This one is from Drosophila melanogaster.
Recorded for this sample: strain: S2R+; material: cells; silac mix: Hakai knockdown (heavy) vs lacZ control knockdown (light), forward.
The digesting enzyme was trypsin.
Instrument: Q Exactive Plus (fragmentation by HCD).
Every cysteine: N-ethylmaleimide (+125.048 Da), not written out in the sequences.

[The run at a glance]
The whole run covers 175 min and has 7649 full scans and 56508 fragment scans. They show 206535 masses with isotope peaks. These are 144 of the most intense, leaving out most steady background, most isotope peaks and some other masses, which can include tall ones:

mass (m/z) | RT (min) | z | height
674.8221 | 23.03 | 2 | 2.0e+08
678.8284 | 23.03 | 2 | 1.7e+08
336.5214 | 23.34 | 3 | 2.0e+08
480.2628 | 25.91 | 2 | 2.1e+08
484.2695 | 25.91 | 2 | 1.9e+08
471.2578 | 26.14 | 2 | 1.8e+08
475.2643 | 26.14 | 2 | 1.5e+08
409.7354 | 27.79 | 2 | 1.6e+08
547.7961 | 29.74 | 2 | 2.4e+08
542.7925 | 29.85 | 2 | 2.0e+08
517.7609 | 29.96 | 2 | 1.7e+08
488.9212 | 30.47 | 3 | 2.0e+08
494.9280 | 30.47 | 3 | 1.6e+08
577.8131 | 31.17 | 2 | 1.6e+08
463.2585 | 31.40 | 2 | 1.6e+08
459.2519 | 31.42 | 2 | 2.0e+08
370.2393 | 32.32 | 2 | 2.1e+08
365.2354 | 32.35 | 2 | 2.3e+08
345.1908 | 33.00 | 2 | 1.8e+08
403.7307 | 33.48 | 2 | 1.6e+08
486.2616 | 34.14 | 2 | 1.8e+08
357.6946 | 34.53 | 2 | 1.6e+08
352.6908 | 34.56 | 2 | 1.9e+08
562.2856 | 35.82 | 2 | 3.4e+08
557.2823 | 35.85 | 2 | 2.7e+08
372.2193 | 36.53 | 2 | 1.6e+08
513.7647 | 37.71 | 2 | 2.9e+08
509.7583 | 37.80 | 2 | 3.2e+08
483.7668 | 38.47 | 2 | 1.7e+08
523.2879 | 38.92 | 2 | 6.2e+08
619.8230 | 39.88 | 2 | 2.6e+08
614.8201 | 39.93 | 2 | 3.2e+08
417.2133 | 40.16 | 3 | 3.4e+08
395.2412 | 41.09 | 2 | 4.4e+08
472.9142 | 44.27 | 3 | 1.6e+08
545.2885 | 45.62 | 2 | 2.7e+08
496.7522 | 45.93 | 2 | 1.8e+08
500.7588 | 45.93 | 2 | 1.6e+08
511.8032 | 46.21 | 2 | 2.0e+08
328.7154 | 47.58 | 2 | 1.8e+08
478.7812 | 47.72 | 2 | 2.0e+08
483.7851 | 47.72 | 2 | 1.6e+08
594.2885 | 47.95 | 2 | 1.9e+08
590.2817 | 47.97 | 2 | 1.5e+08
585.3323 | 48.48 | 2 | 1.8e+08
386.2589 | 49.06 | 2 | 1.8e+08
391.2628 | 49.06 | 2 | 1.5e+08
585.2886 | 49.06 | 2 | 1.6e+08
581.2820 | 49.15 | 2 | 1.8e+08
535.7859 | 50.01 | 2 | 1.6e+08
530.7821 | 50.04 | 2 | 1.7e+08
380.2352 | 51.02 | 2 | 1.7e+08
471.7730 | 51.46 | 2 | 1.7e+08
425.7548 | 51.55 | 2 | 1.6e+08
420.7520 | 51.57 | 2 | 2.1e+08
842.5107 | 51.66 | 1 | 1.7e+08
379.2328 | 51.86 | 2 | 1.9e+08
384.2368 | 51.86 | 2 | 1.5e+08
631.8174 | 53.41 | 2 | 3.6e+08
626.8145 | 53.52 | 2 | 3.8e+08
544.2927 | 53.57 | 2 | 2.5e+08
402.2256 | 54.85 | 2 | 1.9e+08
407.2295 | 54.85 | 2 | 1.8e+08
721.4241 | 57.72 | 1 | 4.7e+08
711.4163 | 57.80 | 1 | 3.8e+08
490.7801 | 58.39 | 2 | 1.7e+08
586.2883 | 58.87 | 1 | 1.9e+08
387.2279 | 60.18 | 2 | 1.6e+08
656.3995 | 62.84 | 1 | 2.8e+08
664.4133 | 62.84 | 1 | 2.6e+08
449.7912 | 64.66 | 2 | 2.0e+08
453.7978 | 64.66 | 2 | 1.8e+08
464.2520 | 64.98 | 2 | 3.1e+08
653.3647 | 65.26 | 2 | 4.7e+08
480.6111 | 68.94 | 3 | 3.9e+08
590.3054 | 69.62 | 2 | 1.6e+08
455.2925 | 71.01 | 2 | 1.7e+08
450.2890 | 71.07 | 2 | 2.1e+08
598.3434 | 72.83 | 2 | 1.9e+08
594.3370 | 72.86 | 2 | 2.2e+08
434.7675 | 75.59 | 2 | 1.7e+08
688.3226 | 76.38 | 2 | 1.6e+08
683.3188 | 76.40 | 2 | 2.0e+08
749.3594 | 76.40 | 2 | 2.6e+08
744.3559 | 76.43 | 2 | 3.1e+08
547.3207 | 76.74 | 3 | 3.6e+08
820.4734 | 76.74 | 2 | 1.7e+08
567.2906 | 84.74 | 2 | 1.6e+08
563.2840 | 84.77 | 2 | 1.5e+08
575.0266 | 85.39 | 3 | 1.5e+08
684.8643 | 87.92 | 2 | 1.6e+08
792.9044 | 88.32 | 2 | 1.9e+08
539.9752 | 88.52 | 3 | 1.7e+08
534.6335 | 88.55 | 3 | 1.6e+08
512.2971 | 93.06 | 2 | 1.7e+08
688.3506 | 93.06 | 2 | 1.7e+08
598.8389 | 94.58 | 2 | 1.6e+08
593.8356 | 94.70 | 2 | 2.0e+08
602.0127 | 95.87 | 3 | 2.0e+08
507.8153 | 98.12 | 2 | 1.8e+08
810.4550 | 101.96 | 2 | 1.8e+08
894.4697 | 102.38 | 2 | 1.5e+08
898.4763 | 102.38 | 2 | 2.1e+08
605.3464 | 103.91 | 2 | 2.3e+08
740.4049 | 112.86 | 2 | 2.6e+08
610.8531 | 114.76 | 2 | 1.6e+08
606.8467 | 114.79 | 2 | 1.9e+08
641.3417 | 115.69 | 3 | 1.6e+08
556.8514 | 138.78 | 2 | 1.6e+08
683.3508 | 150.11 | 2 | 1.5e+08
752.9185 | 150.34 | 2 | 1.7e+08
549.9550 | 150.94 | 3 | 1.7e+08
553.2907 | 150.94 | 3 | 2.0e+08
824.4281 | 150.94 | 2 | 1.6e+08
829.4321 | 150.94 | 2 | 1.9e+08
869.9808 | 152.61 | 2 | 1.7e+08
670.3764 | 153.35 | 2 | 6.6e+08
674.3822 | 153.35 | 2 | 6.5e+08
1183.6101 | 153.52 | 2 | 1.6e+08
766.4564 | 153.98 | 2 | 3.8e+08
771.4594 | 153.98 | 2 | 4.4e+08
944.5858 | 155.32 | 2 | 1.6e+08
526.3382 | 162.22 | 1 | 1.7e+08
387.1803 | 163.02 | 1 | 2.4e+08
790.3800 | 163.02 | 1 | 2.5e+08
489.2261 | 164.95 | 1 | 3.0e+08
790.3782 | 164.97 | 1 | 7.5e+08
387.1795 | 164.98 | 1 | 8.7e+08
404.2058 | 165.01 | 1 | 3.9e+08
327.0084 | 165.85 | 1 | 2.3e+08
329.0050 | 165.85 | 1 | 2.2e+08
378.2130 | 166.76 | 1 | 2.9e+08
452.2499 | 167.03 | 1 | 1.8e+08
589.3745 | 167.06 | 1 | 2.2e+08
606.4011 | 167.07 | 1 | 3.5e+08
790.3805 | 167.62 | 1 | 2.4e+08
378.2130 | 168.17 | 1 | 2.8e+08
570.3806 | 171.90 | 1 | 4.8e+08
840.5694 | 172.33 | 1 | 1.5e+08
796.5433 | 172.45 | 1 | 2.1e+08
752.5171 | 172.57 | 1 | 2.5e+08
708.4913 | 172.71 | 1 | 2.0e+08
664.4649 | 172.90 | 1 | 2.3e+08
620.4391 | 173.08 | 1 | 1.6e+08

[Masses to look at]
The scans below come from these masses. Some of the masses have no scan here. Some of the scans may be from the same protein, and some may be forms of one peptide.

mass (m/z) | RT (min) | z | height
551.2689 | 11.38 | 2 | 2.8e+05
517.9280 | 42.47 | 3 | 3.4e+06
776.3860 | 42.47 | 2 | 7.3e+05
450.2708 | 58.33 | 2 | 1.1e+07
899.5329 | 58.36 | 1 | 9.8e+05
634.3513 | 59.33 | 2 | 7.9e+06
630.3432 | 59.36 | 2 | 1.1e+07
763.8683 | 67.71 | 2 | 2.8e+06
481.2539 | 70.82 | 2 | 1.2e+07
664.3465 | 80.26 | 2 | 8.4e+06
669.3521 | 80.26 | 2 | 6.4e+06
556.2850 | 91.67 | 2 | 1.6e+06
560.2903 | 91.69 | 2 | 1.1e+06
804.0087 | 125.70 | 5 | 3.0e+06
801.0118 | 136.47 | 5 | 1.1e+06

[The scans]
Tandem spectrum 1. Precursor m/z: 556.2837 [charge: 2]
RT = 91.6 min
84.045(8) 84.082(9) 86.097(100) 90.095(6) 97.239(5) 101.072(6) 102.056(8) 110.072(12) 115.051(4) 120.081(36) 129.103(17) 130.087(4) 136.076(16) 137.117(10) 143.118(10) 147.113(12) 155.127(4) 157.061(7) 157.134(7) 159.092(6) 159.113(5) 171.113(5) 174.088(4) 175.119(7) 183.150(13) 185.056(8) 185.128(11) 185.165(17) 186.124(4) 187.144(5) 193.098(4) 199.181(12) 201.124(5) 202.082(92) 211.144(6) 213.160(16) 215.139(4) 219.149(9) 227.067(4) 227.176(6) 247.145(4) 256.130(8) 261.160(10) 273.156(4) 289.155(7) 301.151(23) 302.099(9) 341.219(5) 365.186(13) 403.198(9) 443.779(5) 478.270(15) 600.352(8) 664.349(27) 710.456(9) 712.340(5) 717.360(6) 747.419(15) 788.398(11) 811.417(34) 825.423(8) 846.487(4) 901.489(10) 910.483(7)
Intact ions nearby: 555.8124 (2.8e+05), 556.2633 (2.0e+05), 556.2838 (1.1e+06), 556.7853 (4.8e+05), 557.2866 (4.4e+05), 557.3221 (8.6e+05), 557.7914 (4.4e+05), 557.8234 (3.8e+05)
Fragment ions: 86.097 = immonium L/I, 202.082 = b2, 120.081 = immonium F, 811.417 = y6, 664.349 = y5, 301.151 = b3, 129.103 = y1-H2O, 747.419 = y6-CH4SO, 478.270 = y4, 365.186 = y3, 147.113 = y1, 219.149 = VF-CO internal, 84.082 = immonium K-NH3, 185.056 = b2-NH3, 600.352 = y5-CH4SO, 910.483 = y7, 159.092 = immonium W, 201.124 = y2-NH3, 273.156 = a3, 846.487 = y7-CH4SO, 130.087 = y1-NH3, 247.145 = VF internal, 174.088 = a2
Best match: SNVFWIM(+15.99)AK (almost certain, 99%)
Protein: Nedd8-activating enzyme E1 regulatory subunit (APP-BP1, Q9VTE9)

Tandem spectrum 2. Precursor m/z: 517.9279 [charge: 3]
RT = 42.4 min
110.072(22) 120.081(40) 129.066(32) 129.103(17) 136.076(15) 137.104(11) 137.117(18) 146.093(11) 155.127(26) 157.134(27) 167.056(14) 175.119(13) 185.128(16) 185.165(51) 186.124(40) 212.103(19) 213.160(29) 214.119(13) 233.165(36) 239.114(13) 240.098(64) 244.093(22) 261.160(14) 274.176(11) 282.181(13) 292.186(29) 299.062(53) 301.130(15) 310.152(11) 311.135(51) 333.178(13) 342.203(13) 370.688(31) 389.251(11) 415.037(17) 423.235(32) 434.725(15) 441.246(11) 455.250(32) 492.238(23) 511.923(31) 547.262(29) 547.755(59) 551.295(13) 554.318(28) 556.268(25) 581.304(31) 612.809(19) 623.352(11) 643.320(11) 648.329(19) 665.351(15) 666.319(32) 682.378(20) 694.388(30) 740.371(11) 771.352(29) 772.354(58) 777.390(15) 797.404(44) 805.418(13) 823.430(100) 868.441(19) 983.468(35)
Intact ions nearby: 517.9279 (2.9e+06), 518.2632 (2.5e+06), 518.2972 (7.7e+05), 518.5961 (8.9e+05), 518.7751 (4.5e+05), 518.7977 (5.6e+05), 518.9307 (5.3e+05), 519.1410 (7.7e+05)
Fragment ions: 240.098 = b2-NH3, 547.755 = y9-NH3^2, 311.135 = b3-NH3, 797.404 = y6, 983.468 = y8, 455.250 = y3, 423.235 = b4-H2O, 666.319 = b6-H2O, 511.923 = precursor-H2O^3, 547.262 = y9-H2O^2, 292.186 = y2, 554.318 = y4, 157.134 = AL-CO internal, 155.127 = y1, 556.268 = y9^2, 492.238 = y8^2, 244.093 = QD internal, 110.072 = immonium H, 682.378 = y5, 612.809 = y10^2, 648.329 = y11^2, 868.441 = y7, 137.117 = y1-H2O, 185.128 = AL internal, 301.130 = YH internal, 665.351 = y5-NH3, 434.725 = y7^2, 136.076 = immonium Y, 551.295 = b5-H2O, 333.178 = y5-NH3^2, 239.114 = b2-H2O, 441.246 = b4, 274.176 = y2-H2O, 310.152 = b3-H2O
Best match: QQALQDADQVYHK(+8.01) (almost certain, 99%)
Protein: Nedd8-activating enzyme E1 regulatory subunit (APP-BP1, Q9VTE9)

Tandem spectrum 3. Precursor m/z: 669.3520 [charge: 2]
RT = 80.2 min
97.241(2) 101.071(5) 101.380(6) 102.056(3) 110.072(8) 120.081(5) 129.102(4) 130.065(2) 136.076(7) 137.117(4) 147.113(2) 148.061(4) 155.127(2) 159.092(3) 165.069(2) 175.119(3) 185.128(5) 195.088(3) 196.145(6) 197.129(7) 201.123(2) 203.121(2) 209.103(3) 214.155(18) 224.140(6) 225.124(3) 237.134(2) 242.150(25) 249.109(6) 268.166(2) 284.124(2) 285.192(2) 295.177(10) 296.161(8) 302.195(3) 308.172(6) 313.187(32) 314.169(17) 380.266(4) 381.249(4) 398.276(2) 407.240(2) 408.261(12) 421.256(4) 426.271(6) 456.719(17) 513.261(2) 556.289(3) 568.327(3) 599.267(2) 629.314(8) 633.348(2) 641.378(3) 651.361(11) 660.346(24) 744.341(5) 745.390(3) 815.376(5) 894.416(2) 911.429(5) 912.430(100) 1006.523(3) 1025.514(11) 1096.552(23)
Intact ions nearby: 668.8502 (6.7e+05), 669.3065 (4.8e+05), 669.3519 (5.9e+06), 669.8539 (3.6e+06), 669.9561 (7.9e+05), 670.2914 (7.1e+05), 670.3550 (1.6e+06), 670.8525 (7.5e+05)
Fragment ions: 912.430 = y8, 313.187 = b3, 242.150 = b2, 660.346 = precursor-H2O^2, 1096.552 = y10, 214.155 = a2, 314.169 = y2, 456.719 = y8^2, 408.261 = b4-H2O, 1025.514 = y9, 295.177 = b3-H2O, 296.161 = b3-NH3, 629.314 = y5, 426.271 = b4, 224.140 = b2-H2O, 744.341 = y6, 185.128 = y1, 101.071 = a1, 815.376 = y7, 1006.523 = b10-H2O, 102.056 = immonium E, 225.124 = b2-NH3, 285.192 = a3, 513.261 = y9^2, 284.124 = PAD internal, 894.416 = y8-H2O, 599.267 = PADSID internal, 201.123 = SI internal, 398.276 = a4
Best match: QLALPADSIDER(+10.01) (almost certain, 99%)
Protein: Nedd8-activating enzyme E1 regulatory subunit (APP-BP1, Q9VTE9)

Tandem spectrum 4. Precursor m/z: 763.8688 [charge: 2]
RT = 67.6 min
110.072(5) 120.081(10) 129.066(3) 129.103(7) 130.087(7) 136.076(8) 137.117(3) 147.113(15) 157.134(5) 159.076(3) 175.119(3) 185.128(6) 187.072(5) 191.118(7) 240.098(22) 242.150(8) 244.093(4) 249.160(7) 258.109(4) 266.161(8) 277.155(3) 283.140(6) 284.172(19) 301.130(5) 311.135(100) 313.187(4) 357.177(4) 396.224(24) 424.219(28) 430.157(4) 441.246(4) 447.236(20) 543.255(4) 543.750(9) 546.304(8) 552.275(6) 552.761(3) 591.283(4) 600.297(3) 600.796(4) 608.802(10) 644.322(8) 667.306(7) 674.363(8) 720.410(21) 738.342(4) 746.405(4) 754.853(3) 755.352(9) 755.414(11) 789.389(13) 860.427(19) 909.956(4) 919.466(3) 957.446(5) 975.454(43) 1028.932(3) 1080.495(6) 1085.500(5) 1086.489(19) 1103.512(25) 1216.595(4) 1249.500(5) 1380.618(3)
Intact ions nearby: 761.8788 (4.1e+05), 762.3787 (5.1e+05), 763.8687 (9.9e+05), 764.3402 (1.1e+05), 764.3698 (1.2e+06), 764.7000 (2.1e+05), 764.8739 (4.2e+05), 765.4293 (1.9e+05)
Fragment ions: 311.135 = b3, 975.454 = y8, 424.219 = b4, 1103.512 = y9, 396.224 = a4, 240.098 = b2, 447.236 = y3, 860.427 = y7, 1086.489 = y9-NH3, 284.172 = y2, 147.113 = y1, 789.389 = y6, 608.802 = y10^2, 755.352 = precursor-NH3^2, 543.750 = y9-NH3^2, 644.322 = y11^2, 546.304 = y4, 674.363 = y5, 266.161 = y2-H2O, 136.076 = immonium Y, 242.150 = LQ internal, 129.103 = y1-H2O, 130.087 = y1-NH3, 667.306 = b6, 283.140 = a3, 552.275 = b5, 185.128 = AL internal, 1080.495 = b10, 157.134 = AL-CO internal, 1085.500 = y9-H2O, 110.072 = immonium H, 301.130 = YH internal, 187.072 = DA internal, 957.446 = y8-H2O, 543.255 = y9-H2O^2, 441.246 = QALQ internal, 357.177 = LQD internal, 430.157 = QDAD internal, 313.187 = QAL internal, 1216.595 = y10, 738.342 = b7, 244.093 = QD internal, 754.853 = precursor-H2O^2, 1380.618 = b12, 159.076 = DA-CO internal
Best match: (-17.03)-QQALQDADQVYHK (almost certain, 99%)
Protein: Nedd8-activating enzyme E1 regulatory subunit (APP-BP1, Q9VTE9)

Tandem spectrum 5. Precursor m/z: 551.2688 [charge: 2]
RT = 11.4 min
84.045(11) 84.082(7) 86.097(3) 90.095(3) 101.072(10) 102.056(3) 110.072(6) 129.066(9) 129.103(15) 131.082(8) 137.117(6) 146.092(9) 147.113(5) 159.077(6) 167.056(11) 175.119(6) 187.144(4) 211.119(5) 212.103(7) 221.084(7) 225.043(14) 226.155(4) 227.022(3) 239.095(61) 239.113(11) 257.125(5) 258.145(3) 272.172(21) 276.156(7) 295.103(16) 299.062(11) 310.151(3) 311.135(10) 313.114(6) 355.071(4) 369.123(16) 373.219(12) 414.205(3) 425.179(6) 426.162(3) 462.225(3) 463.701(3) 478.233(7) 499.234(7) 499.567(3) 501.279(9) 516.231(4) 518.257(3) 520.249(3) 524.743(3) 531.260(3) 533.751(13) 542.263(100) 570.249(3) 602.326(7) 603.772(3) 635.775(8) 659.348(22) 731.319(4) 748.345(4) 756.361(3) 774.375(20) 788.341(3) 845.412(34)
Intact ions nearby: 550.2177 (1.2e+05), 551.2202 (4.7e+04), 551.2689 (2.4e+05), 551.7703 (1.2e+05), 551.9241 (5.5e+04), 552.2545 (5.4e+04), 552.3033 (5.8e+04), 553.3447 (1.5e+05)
Fragment ions: 542.263 = precursor-H2O^2, 845.412 = y8, 659.348 = y6, 272.172 = y2, 774.375 = y7, 373.219 = y3, 84.045 = immonium Q-NH3, 239.113 = b2-H2O, 101.072 = a1, 311.135 = b3-NH3, 501.279 = y4, 131.082 = GT-CO internal, 478.233 = y9-H2O^2, 602.326 = y5, 175.119 = y1, 425.179 = b4-H2O, 159.077 = GT internal, 257.125 = b2, 414.205 = y8-H2O^2, 426.162 = b4-NH3, 310.151 = b3-H2O, 756.361 = y7-H2O
Best match: QQADGTQTPR (almost certain, 99%)
Protein: Nedd8-activating enzyme E1 regulatory subunit (APP-BP1, Q9VTE9)

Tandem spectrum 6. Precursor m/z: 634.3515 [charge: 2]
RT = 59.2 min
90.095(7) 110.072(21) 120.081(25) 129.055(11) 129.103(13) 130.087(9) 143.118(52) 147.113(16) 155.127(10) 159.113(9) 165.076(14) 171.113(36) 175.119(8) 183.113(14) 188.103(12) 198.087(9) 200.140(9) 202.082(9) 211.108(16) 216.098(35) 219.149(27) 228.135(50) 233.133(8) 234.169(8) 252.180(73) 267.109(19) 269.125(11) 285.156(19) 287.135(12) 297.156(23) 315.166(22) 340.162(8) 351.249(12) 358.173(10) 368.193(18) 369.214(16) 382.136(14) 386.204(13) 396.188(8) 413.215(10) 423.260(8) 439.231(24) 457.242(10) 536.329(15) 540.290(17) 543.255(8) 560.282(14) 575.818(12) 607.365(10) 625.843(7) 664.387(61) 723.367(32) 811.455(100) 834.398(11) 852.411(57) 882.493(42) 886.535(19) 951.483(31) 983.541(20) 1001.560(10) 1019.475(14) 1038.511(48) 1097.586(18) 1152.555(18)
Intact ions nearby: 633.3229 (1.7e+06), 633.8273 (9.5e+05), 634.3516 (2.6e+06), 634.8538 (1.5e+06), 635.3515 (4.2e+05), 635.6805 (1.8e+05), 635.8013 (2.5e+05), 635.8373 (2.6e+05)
Fragment ions: 811.455 = y8, 252.180 = y2, 664.387 = y7, 143.118 = a2, 228.135 = QV internal, 882.493 = y9, 171.113 = b2, 216.098 = NT internal, 120.081 = immonium F, 439.231 = b5-H2O, 297.156 = VNT-H2O internal, 315.166 = VNT internal, 983.541 = y10, 285.156 = b3, 1097.586 = y11, 368.193 = b4-H2O, 540.290 = y11-H2O^2, 536.329 = y5, 386.204 = b4, 287.135 = NTA internal, 188.103 = NT-CO internal, 351.249 = y3, 269.125 = NTA-H2O internal, 457.242 = b5, 155.127 = y1, 607.365 = y6, 200.140 = QV-CO internal, 198.087 = NT-H2O internal, 234.169 = y2-H2O
Best match: AVNTAFGAGQVPK(+8.01) (almost certain, 99%)
Protein: Nedd8-activating enzyme E1 regulatory subunit (APP-BP1, Q9VTE9)

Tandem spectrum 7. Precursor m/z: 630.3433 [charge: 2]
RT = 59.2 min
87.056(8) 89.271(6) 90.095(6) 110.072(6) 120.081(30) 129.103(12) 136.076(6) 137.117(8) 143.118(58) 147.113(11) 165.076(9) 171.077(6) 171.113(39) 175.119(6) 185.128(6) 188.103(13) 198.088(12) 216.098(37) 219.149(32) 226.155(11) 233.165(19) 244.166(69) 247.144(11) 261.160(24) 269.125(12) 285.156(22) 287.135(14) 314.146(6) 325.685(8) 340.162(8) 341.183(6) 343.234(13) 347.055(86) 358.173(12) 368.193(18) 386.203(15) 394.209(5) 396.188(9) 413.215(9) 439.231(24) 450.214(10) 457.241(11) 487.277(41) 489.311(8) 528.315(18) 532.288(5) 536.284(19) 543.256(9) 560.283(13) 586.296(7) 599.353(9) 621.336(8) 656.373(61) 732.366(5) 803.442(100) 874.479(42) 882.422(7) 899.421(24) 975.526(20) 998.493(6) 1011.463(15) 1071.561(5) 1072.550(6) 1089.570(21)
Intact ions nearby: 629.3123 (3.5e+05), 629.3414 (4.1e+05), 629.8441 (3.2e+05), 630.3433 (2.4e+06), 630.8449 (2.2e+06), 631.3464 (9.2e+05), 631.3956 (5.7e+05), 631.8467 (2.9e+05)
Against scan 6, this peptide measures about 8.02 Da lighter. The peaks in common include that scan's b2, b3, b4 and b5. Shifted by that mass: that scan's y1 to 147.113, y2 to 244.166, y3 to 343.234, y5 to 528.315, y6 to 599.353.
Fragment ions: 803.442 = y8, 244.166 = y2, 656.373 = y7, 143.118 = a2, 874.479 = y9, 171.113 = b2, 216.098 = NT internal, 120.081 = immonium F, 439.231 = b5-H2O, 285.156 = b3, 1089.570 = y11, 975.526 = y10, 536.284 = y11-H2O^2, 368.193 = b4-H2O, 528.315 = y5, 386.203 = b4, 287.135 = NTA internal, 188.103 = NT-CO internal, 343.234 = y3, 129.103 = y1-H2O, 198.088 = NT-H2O internal, 269.125 = NTA-H2O internal, 147.113 = y1, 457.241 = b5, 226.155 = y2-H2O, 599.353 = y6, 621.336 = precursor-H2O^2, 87.056 = immonium N, 586.296 = b6-H2O, 1072.550 = y11-NH3, 314.146 = GAGQ internal, 732.366 = b8, 1071.561 = y11-H2O
Best match: AVNTAFGAGQVPK (almost certain, 99%)
Protein: Nedd8-activating enzyme E1 regulatory subunit (APP-BP1, Q9VTE9)

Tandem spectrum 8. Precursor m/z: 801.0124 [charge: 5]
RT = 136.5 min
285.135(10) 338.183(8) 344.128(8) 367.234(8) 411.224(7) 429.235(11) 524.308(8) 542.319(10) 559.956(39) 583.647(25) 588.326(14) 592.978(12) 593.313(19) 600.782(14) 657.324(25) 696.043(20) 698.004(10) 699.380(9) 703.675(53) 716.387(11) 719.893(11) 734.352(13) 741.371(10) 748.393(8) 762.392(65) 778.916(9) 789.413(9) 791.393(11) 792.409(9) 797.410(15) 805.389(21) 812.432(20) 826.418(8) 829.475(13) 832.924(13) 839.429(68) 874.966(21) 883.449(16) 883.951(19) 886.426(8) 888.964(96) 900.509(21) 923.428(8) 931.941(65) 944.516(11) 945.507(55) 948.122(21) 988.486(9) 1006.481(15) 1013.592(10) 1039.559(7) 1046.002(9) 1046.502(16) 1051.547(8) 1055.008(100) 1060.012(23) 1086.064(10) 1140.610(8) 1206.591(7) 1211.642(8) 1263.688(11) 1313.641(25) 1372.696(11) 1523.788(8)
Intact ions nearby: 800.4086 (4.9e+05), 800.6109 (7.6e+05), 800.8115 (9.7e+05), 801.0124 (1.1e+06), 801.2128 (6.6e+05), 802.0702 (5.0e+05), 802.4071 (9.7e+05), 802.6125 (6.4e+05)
Fragment ions: 1055.008 = y18^2, 888.964 = b16^2, 839.429 = b15^2, 762.392 = b13^2, 945.507 = b17^2, 703.675 = y18^3, 559.956 = b15^3, 657.324 = b11^2, 1313.641 = b11, 900.509 = y7, 593.313 = b16^3 iso1, 883.951 = y15^2 iso1, 1046.502 = y18-NH3^2, 883.449 = y15^2, 797.410 = y13^2, 1006.481 = b8, 600.782 = b10^2, 588.326 = y4, 829.475 = y6, 832.924 = y14^2, 592.978 = b16^3, 716.387 = y5, 1263.688 = y10, 1013.592 = y8, 741.371 = y19^3, 285.135 = b2, 1046.002 = y18-H2O^2, 367.234 = LPGV internal, 338.183 = y2, 344.128 = PDM internal, 1523.788 = b13, 1051.547 = b19^2
Best match: HFVIHENEGHLPLPGVLPDMTANTDSYIALQHIYR isolated at M+3 (almost certain, 99%)
Protein: Nedd8-activating enzyme E1 regulatory subunit (APP-BP1, Q9VTE9)

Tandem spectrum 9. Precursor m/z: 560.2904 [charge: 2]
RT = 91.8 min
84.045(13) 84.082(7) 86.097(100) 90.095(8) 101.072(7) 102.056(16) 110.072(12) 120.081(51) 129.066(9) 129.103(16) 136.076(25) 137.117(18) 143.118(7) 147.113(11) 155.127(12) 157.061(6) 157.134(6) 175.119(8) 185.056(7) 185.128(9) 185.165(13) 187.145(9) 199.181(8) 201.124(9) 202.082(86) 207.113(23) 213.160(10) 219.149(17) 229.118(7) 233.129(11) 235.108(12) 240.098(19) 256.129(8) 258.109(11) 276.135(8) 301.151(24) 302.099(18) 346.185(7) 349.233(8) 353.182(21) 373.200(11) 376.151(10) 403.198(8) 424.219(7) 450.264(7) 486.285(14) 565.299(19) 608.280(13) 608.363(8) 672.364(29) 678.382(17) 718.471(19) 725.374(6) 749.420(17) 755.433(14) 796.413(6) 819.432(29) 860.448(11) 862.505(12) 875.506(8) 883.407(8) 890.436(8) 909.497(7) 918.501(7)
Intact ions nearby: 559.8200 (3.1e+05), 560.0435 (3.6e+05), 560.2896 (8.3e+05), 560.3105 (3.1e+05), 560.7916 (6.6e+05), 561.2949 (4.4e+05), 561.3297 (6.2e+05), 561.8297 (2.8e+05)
Against scan 1, this peptide measures about 8.01 Da heavier. Shared peaks include that scan's b2 and b3. Moved by the same mass: scan 1's y1 to 155.127, y3 to 373.200, y4 to 486.285, y5 to 672.364, y6 to 819.432.
Fragment ions: 86.097 = immonium L/I, 202.082 = b2, 120.081 = immonium F, 672.364 = y5, 819.432 = y6, 301.151 = b3, 137.117 = y1-H2O, 486.285 = y4, 755.433 = y6-CH4SO, 155.127 = y1, 373.200 = y3, 608.363 = y5-CH4SO, 185.056 = b2-NH3, 918.501 = y7
Best match: SNVFWIM(+15.99)AK(+8.01) (almost certain, 99%)
Protein: Nedd8-activating enzyme E1 regulatory subunit (APP-BP1, Q9VTE9)

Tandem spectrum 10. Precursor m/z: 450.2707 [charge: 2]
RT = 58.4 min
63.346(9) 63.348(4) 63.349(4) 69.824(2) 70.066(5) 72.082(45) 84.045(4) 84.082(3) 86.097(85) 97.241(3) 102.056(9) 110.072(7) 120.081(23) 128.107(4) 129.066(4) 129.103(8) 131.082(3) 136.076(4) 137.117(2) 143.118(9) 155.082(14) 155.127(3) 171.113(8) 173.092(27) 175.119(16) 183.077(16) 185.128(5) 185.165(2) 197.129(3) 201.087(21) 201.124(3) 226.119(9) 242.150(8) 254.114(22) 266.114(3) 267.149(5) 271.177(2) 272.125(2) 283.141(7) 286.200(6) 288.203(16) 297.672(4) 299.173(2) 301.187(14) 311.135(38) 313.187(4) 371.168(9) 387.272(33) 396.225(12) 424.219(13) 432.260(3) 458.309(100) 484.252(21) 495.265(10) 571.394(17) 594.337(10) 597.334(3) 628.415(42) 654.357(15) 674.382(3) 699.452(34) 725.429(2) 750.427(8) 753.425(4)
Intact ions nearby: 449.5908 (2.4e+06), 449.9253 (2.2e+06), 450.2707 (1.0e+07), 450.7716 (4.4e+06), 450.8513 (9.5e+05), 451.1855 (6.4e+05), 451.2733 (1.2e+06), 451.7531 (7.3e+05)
Fragment ions: 458.309 = y4, 86.097 = immonium L/I, 72.082 = immonium V, 628.415 = y6, 311.135 = b4-H2O, 699.452 = y7, 387.272 = y3, 173.092 = a2, 254.114 = b3-H2O, 201.087 = b2, 571.394 = y5, 183.077 = b2-H2O, 175.119 = y1, 288.203 = y2, 424.219 = b5-H2O, 143.118 = GL-CO internal, 102.056 = a1, 242.150 = AGL internal, 171.113 = GL internal, 286.200 = y5^2, 185.128 = LA internal, 129.066 = AG internal, 84.045 = immonium E-H2O, 313.187 = AAGL internal, 271.177 = y2-NH3, 272.125 = b3
Best match: EAAGLAVIR (almost certain, 99%)
Protein: Nedd8-activating enzyme E1 regulatory subunit (APP-BP1, Q9VTE9)

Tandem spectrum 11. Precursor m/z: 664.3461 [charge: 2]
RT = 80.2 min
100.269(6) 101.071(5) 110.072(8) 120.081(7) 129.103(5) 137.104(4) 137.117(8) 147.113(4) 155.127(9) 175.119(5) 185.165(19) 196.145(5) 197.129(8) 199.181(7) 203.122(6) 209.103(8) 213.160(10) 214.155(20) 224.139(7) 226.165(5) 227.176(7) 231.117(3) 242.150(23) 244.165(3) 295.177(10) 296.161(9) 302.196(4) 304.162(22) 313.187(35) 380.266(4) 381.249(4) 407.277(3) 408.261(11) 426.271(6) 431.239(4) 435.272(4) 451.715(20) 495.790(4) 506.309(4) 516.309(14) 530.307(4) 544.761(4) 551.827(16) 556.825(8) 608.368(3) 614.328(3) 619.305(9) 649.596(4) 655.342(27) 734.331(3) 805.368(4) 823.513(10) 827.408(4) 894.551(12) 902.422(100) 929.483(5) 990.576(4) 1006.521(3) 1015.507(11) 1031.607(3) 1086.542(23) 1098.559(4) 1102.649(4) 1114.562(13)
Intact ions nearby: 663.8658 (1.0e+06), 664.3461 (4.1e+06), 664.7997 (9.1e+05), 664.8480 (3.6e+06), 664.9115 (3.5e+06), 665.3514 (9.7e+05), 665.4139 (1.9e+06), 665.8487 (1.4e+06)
Relative to scan 3, the neutral mass is about 10.01 Da lighter. Recurring here: that scan's b2, b3 and b4. Moved by the same mass: that scan's y1 to 175.119, y2 to 304.162, y5 to 619.305, y6 to 734.331, y7 to 805.368.
Fragment ions: 902.422 = y8, 313.187 = b3, 655.342 = precursor-H2O^2, 242.150 = b2, 1086.542 = y10, 304.162 = y2, 451.715 = y8^2, 214.155 = a2, 1015.507 = y9, 408.261 = b4-H2O, 295.177 = b3-H2O, 619.305 = y5, 296.161 = b3-NH3, 224.139 = b2-H2O, 426.271 = b4, 175.119 = y1, 101.071 = a1, 805.368 = y7, 734.331 = y6, 1006.521 = b10-H2O
Best match: QLALPADSIDER (almost certain, 99%)
Protein: Nedd8-activating enzyme E1 regulatory subunit (APP-BP1, Q9VTE9)

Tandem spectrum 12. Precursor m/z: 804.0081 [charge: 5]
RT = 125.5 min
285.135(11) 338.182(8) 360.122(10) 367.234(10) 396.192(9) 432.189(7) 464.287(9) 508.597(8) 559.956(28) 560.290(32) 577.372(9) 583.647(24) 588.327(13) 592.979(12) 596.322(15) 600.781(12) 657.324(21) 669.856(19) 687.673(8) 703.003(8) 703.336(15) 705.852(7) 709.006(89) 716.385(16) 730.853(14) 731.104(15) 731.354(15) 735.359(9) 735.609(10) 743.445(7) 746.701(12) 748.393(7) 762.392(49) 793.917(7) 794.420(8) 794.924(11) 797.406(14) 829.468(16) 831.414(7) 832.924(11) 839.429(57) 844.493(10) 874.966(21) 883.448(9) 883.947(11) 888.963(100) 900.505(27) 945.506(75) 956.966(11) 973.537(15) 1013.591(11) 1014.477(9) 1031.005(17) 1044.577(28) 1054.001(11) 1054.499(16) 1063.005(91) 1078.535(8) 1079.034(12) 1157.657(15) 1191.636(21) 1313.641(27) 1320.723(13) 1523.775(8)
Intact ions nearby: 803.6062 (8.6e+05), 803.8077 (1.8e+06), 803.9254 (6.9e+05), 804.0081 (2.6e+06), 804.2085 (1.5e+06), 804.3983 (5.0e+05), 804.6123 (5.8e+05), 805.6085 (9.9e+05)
Fragment ions: 888.963 = b16^2, 1063.005 = y18^2, 709.006 = y18^3, 945.506 = b17^2, 839.429 = b15^2, 762.392 = b13^2, 560.290 = b15^3 iso1, 559.956 = b15^3, 1313.641 = b11, 900.505 = y7, 657.324 = b11^2, 1031.005 = y18-CH4SO^2, 716.385 = y5, 1054.499 = y18-NH3^2, 829.468 = y6, 797.406 = y13^2, 588.327 = y4, 600.781 = b10^2, 592.979 = b16^3, 746.701 = y19^3, 832.924 = y14^2, 1013.591 = y8, 1054.001 = y18-H2O^2, 883.947 = y15^2 iso1, 285.135 = b2, 956.966 = y16^2, 360.122 = PDM(+15.99) internal, 367.234 = LPGV internal, 1014.477 = y17^2, 883.448 = y15^2, 464.287 = PLPGV internal, 577.372 = PLPGVL internal, 1523.775 = b13, 338.182 = y2, 508.597 = b13^3, 705.852 = b12^2
Best match: HFVIHENEGHLPLPGVLPDM(+15.99)TANTDSYIALQHIYR isolated at M+2 (almost certain, 99%)
Protein: Nedd8-activating enzyme E1 regulatory subunit (APP-BP1, Q9VTE9)

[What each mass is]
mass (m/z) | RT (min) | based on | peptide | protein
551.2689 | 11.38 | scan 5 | QQADGTQTPR | APP-BP1
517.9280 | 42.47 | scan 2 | QQALQDADQVYHK(+8.01) | APP-BP1
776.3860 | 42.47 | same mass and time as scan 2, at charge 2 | QQALQDADQVYHK(+8.01) | APP-BP1
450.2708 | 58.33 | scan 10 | EAAGLAVIR | APP-BP1
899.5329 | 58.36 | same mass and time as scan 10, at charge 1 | EAAGLAVIR | APP-BP1
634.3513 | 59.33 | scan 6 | AVNTAFGAGQVPK(+8.01) | APP-BP1
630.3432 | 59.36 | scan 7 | AVNTAFGAGQVPK | APP-BP1
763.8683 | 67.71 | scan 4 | (-17.03)-QQALQDADQVYHK | APP-BP1
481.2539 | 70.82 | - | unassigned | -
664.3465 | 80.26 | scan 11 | QLALPADSIDER | APP-BP1
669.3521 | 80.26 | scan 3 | QLALPADSIDER(+10.01) | APP-BP1
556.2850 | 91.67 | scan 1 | SNVFWIM(+15.99)AK | APP-BP1
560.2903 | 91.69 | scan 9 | SNVFWIM(+15.99)AK(+8.01) | APP-BP1
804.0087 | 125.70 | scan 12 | HFVIHENEGHLPLPGVLPDM(+15.99)TANTDSYIALQHIYR isolated at M+2 | APP-BP1
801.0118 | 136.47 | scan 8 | HFVIHENEGHLPLPGVLPDMTANTDSYIALQHIYR isolated at M+3 | APP-BP1

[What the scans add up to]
- Scans 1, 2, 3, 4, 5, 6, 7, 8, 9, 10, 11 and 12: 7 peptides of Nedd8-activating enzyme E1 regulatory subunit (APP-BP1, Q9VTE9). These scans cover residues 226-235, 264-276, 294-302, 306-353, 360-371 and 379-387 of its 524 residues.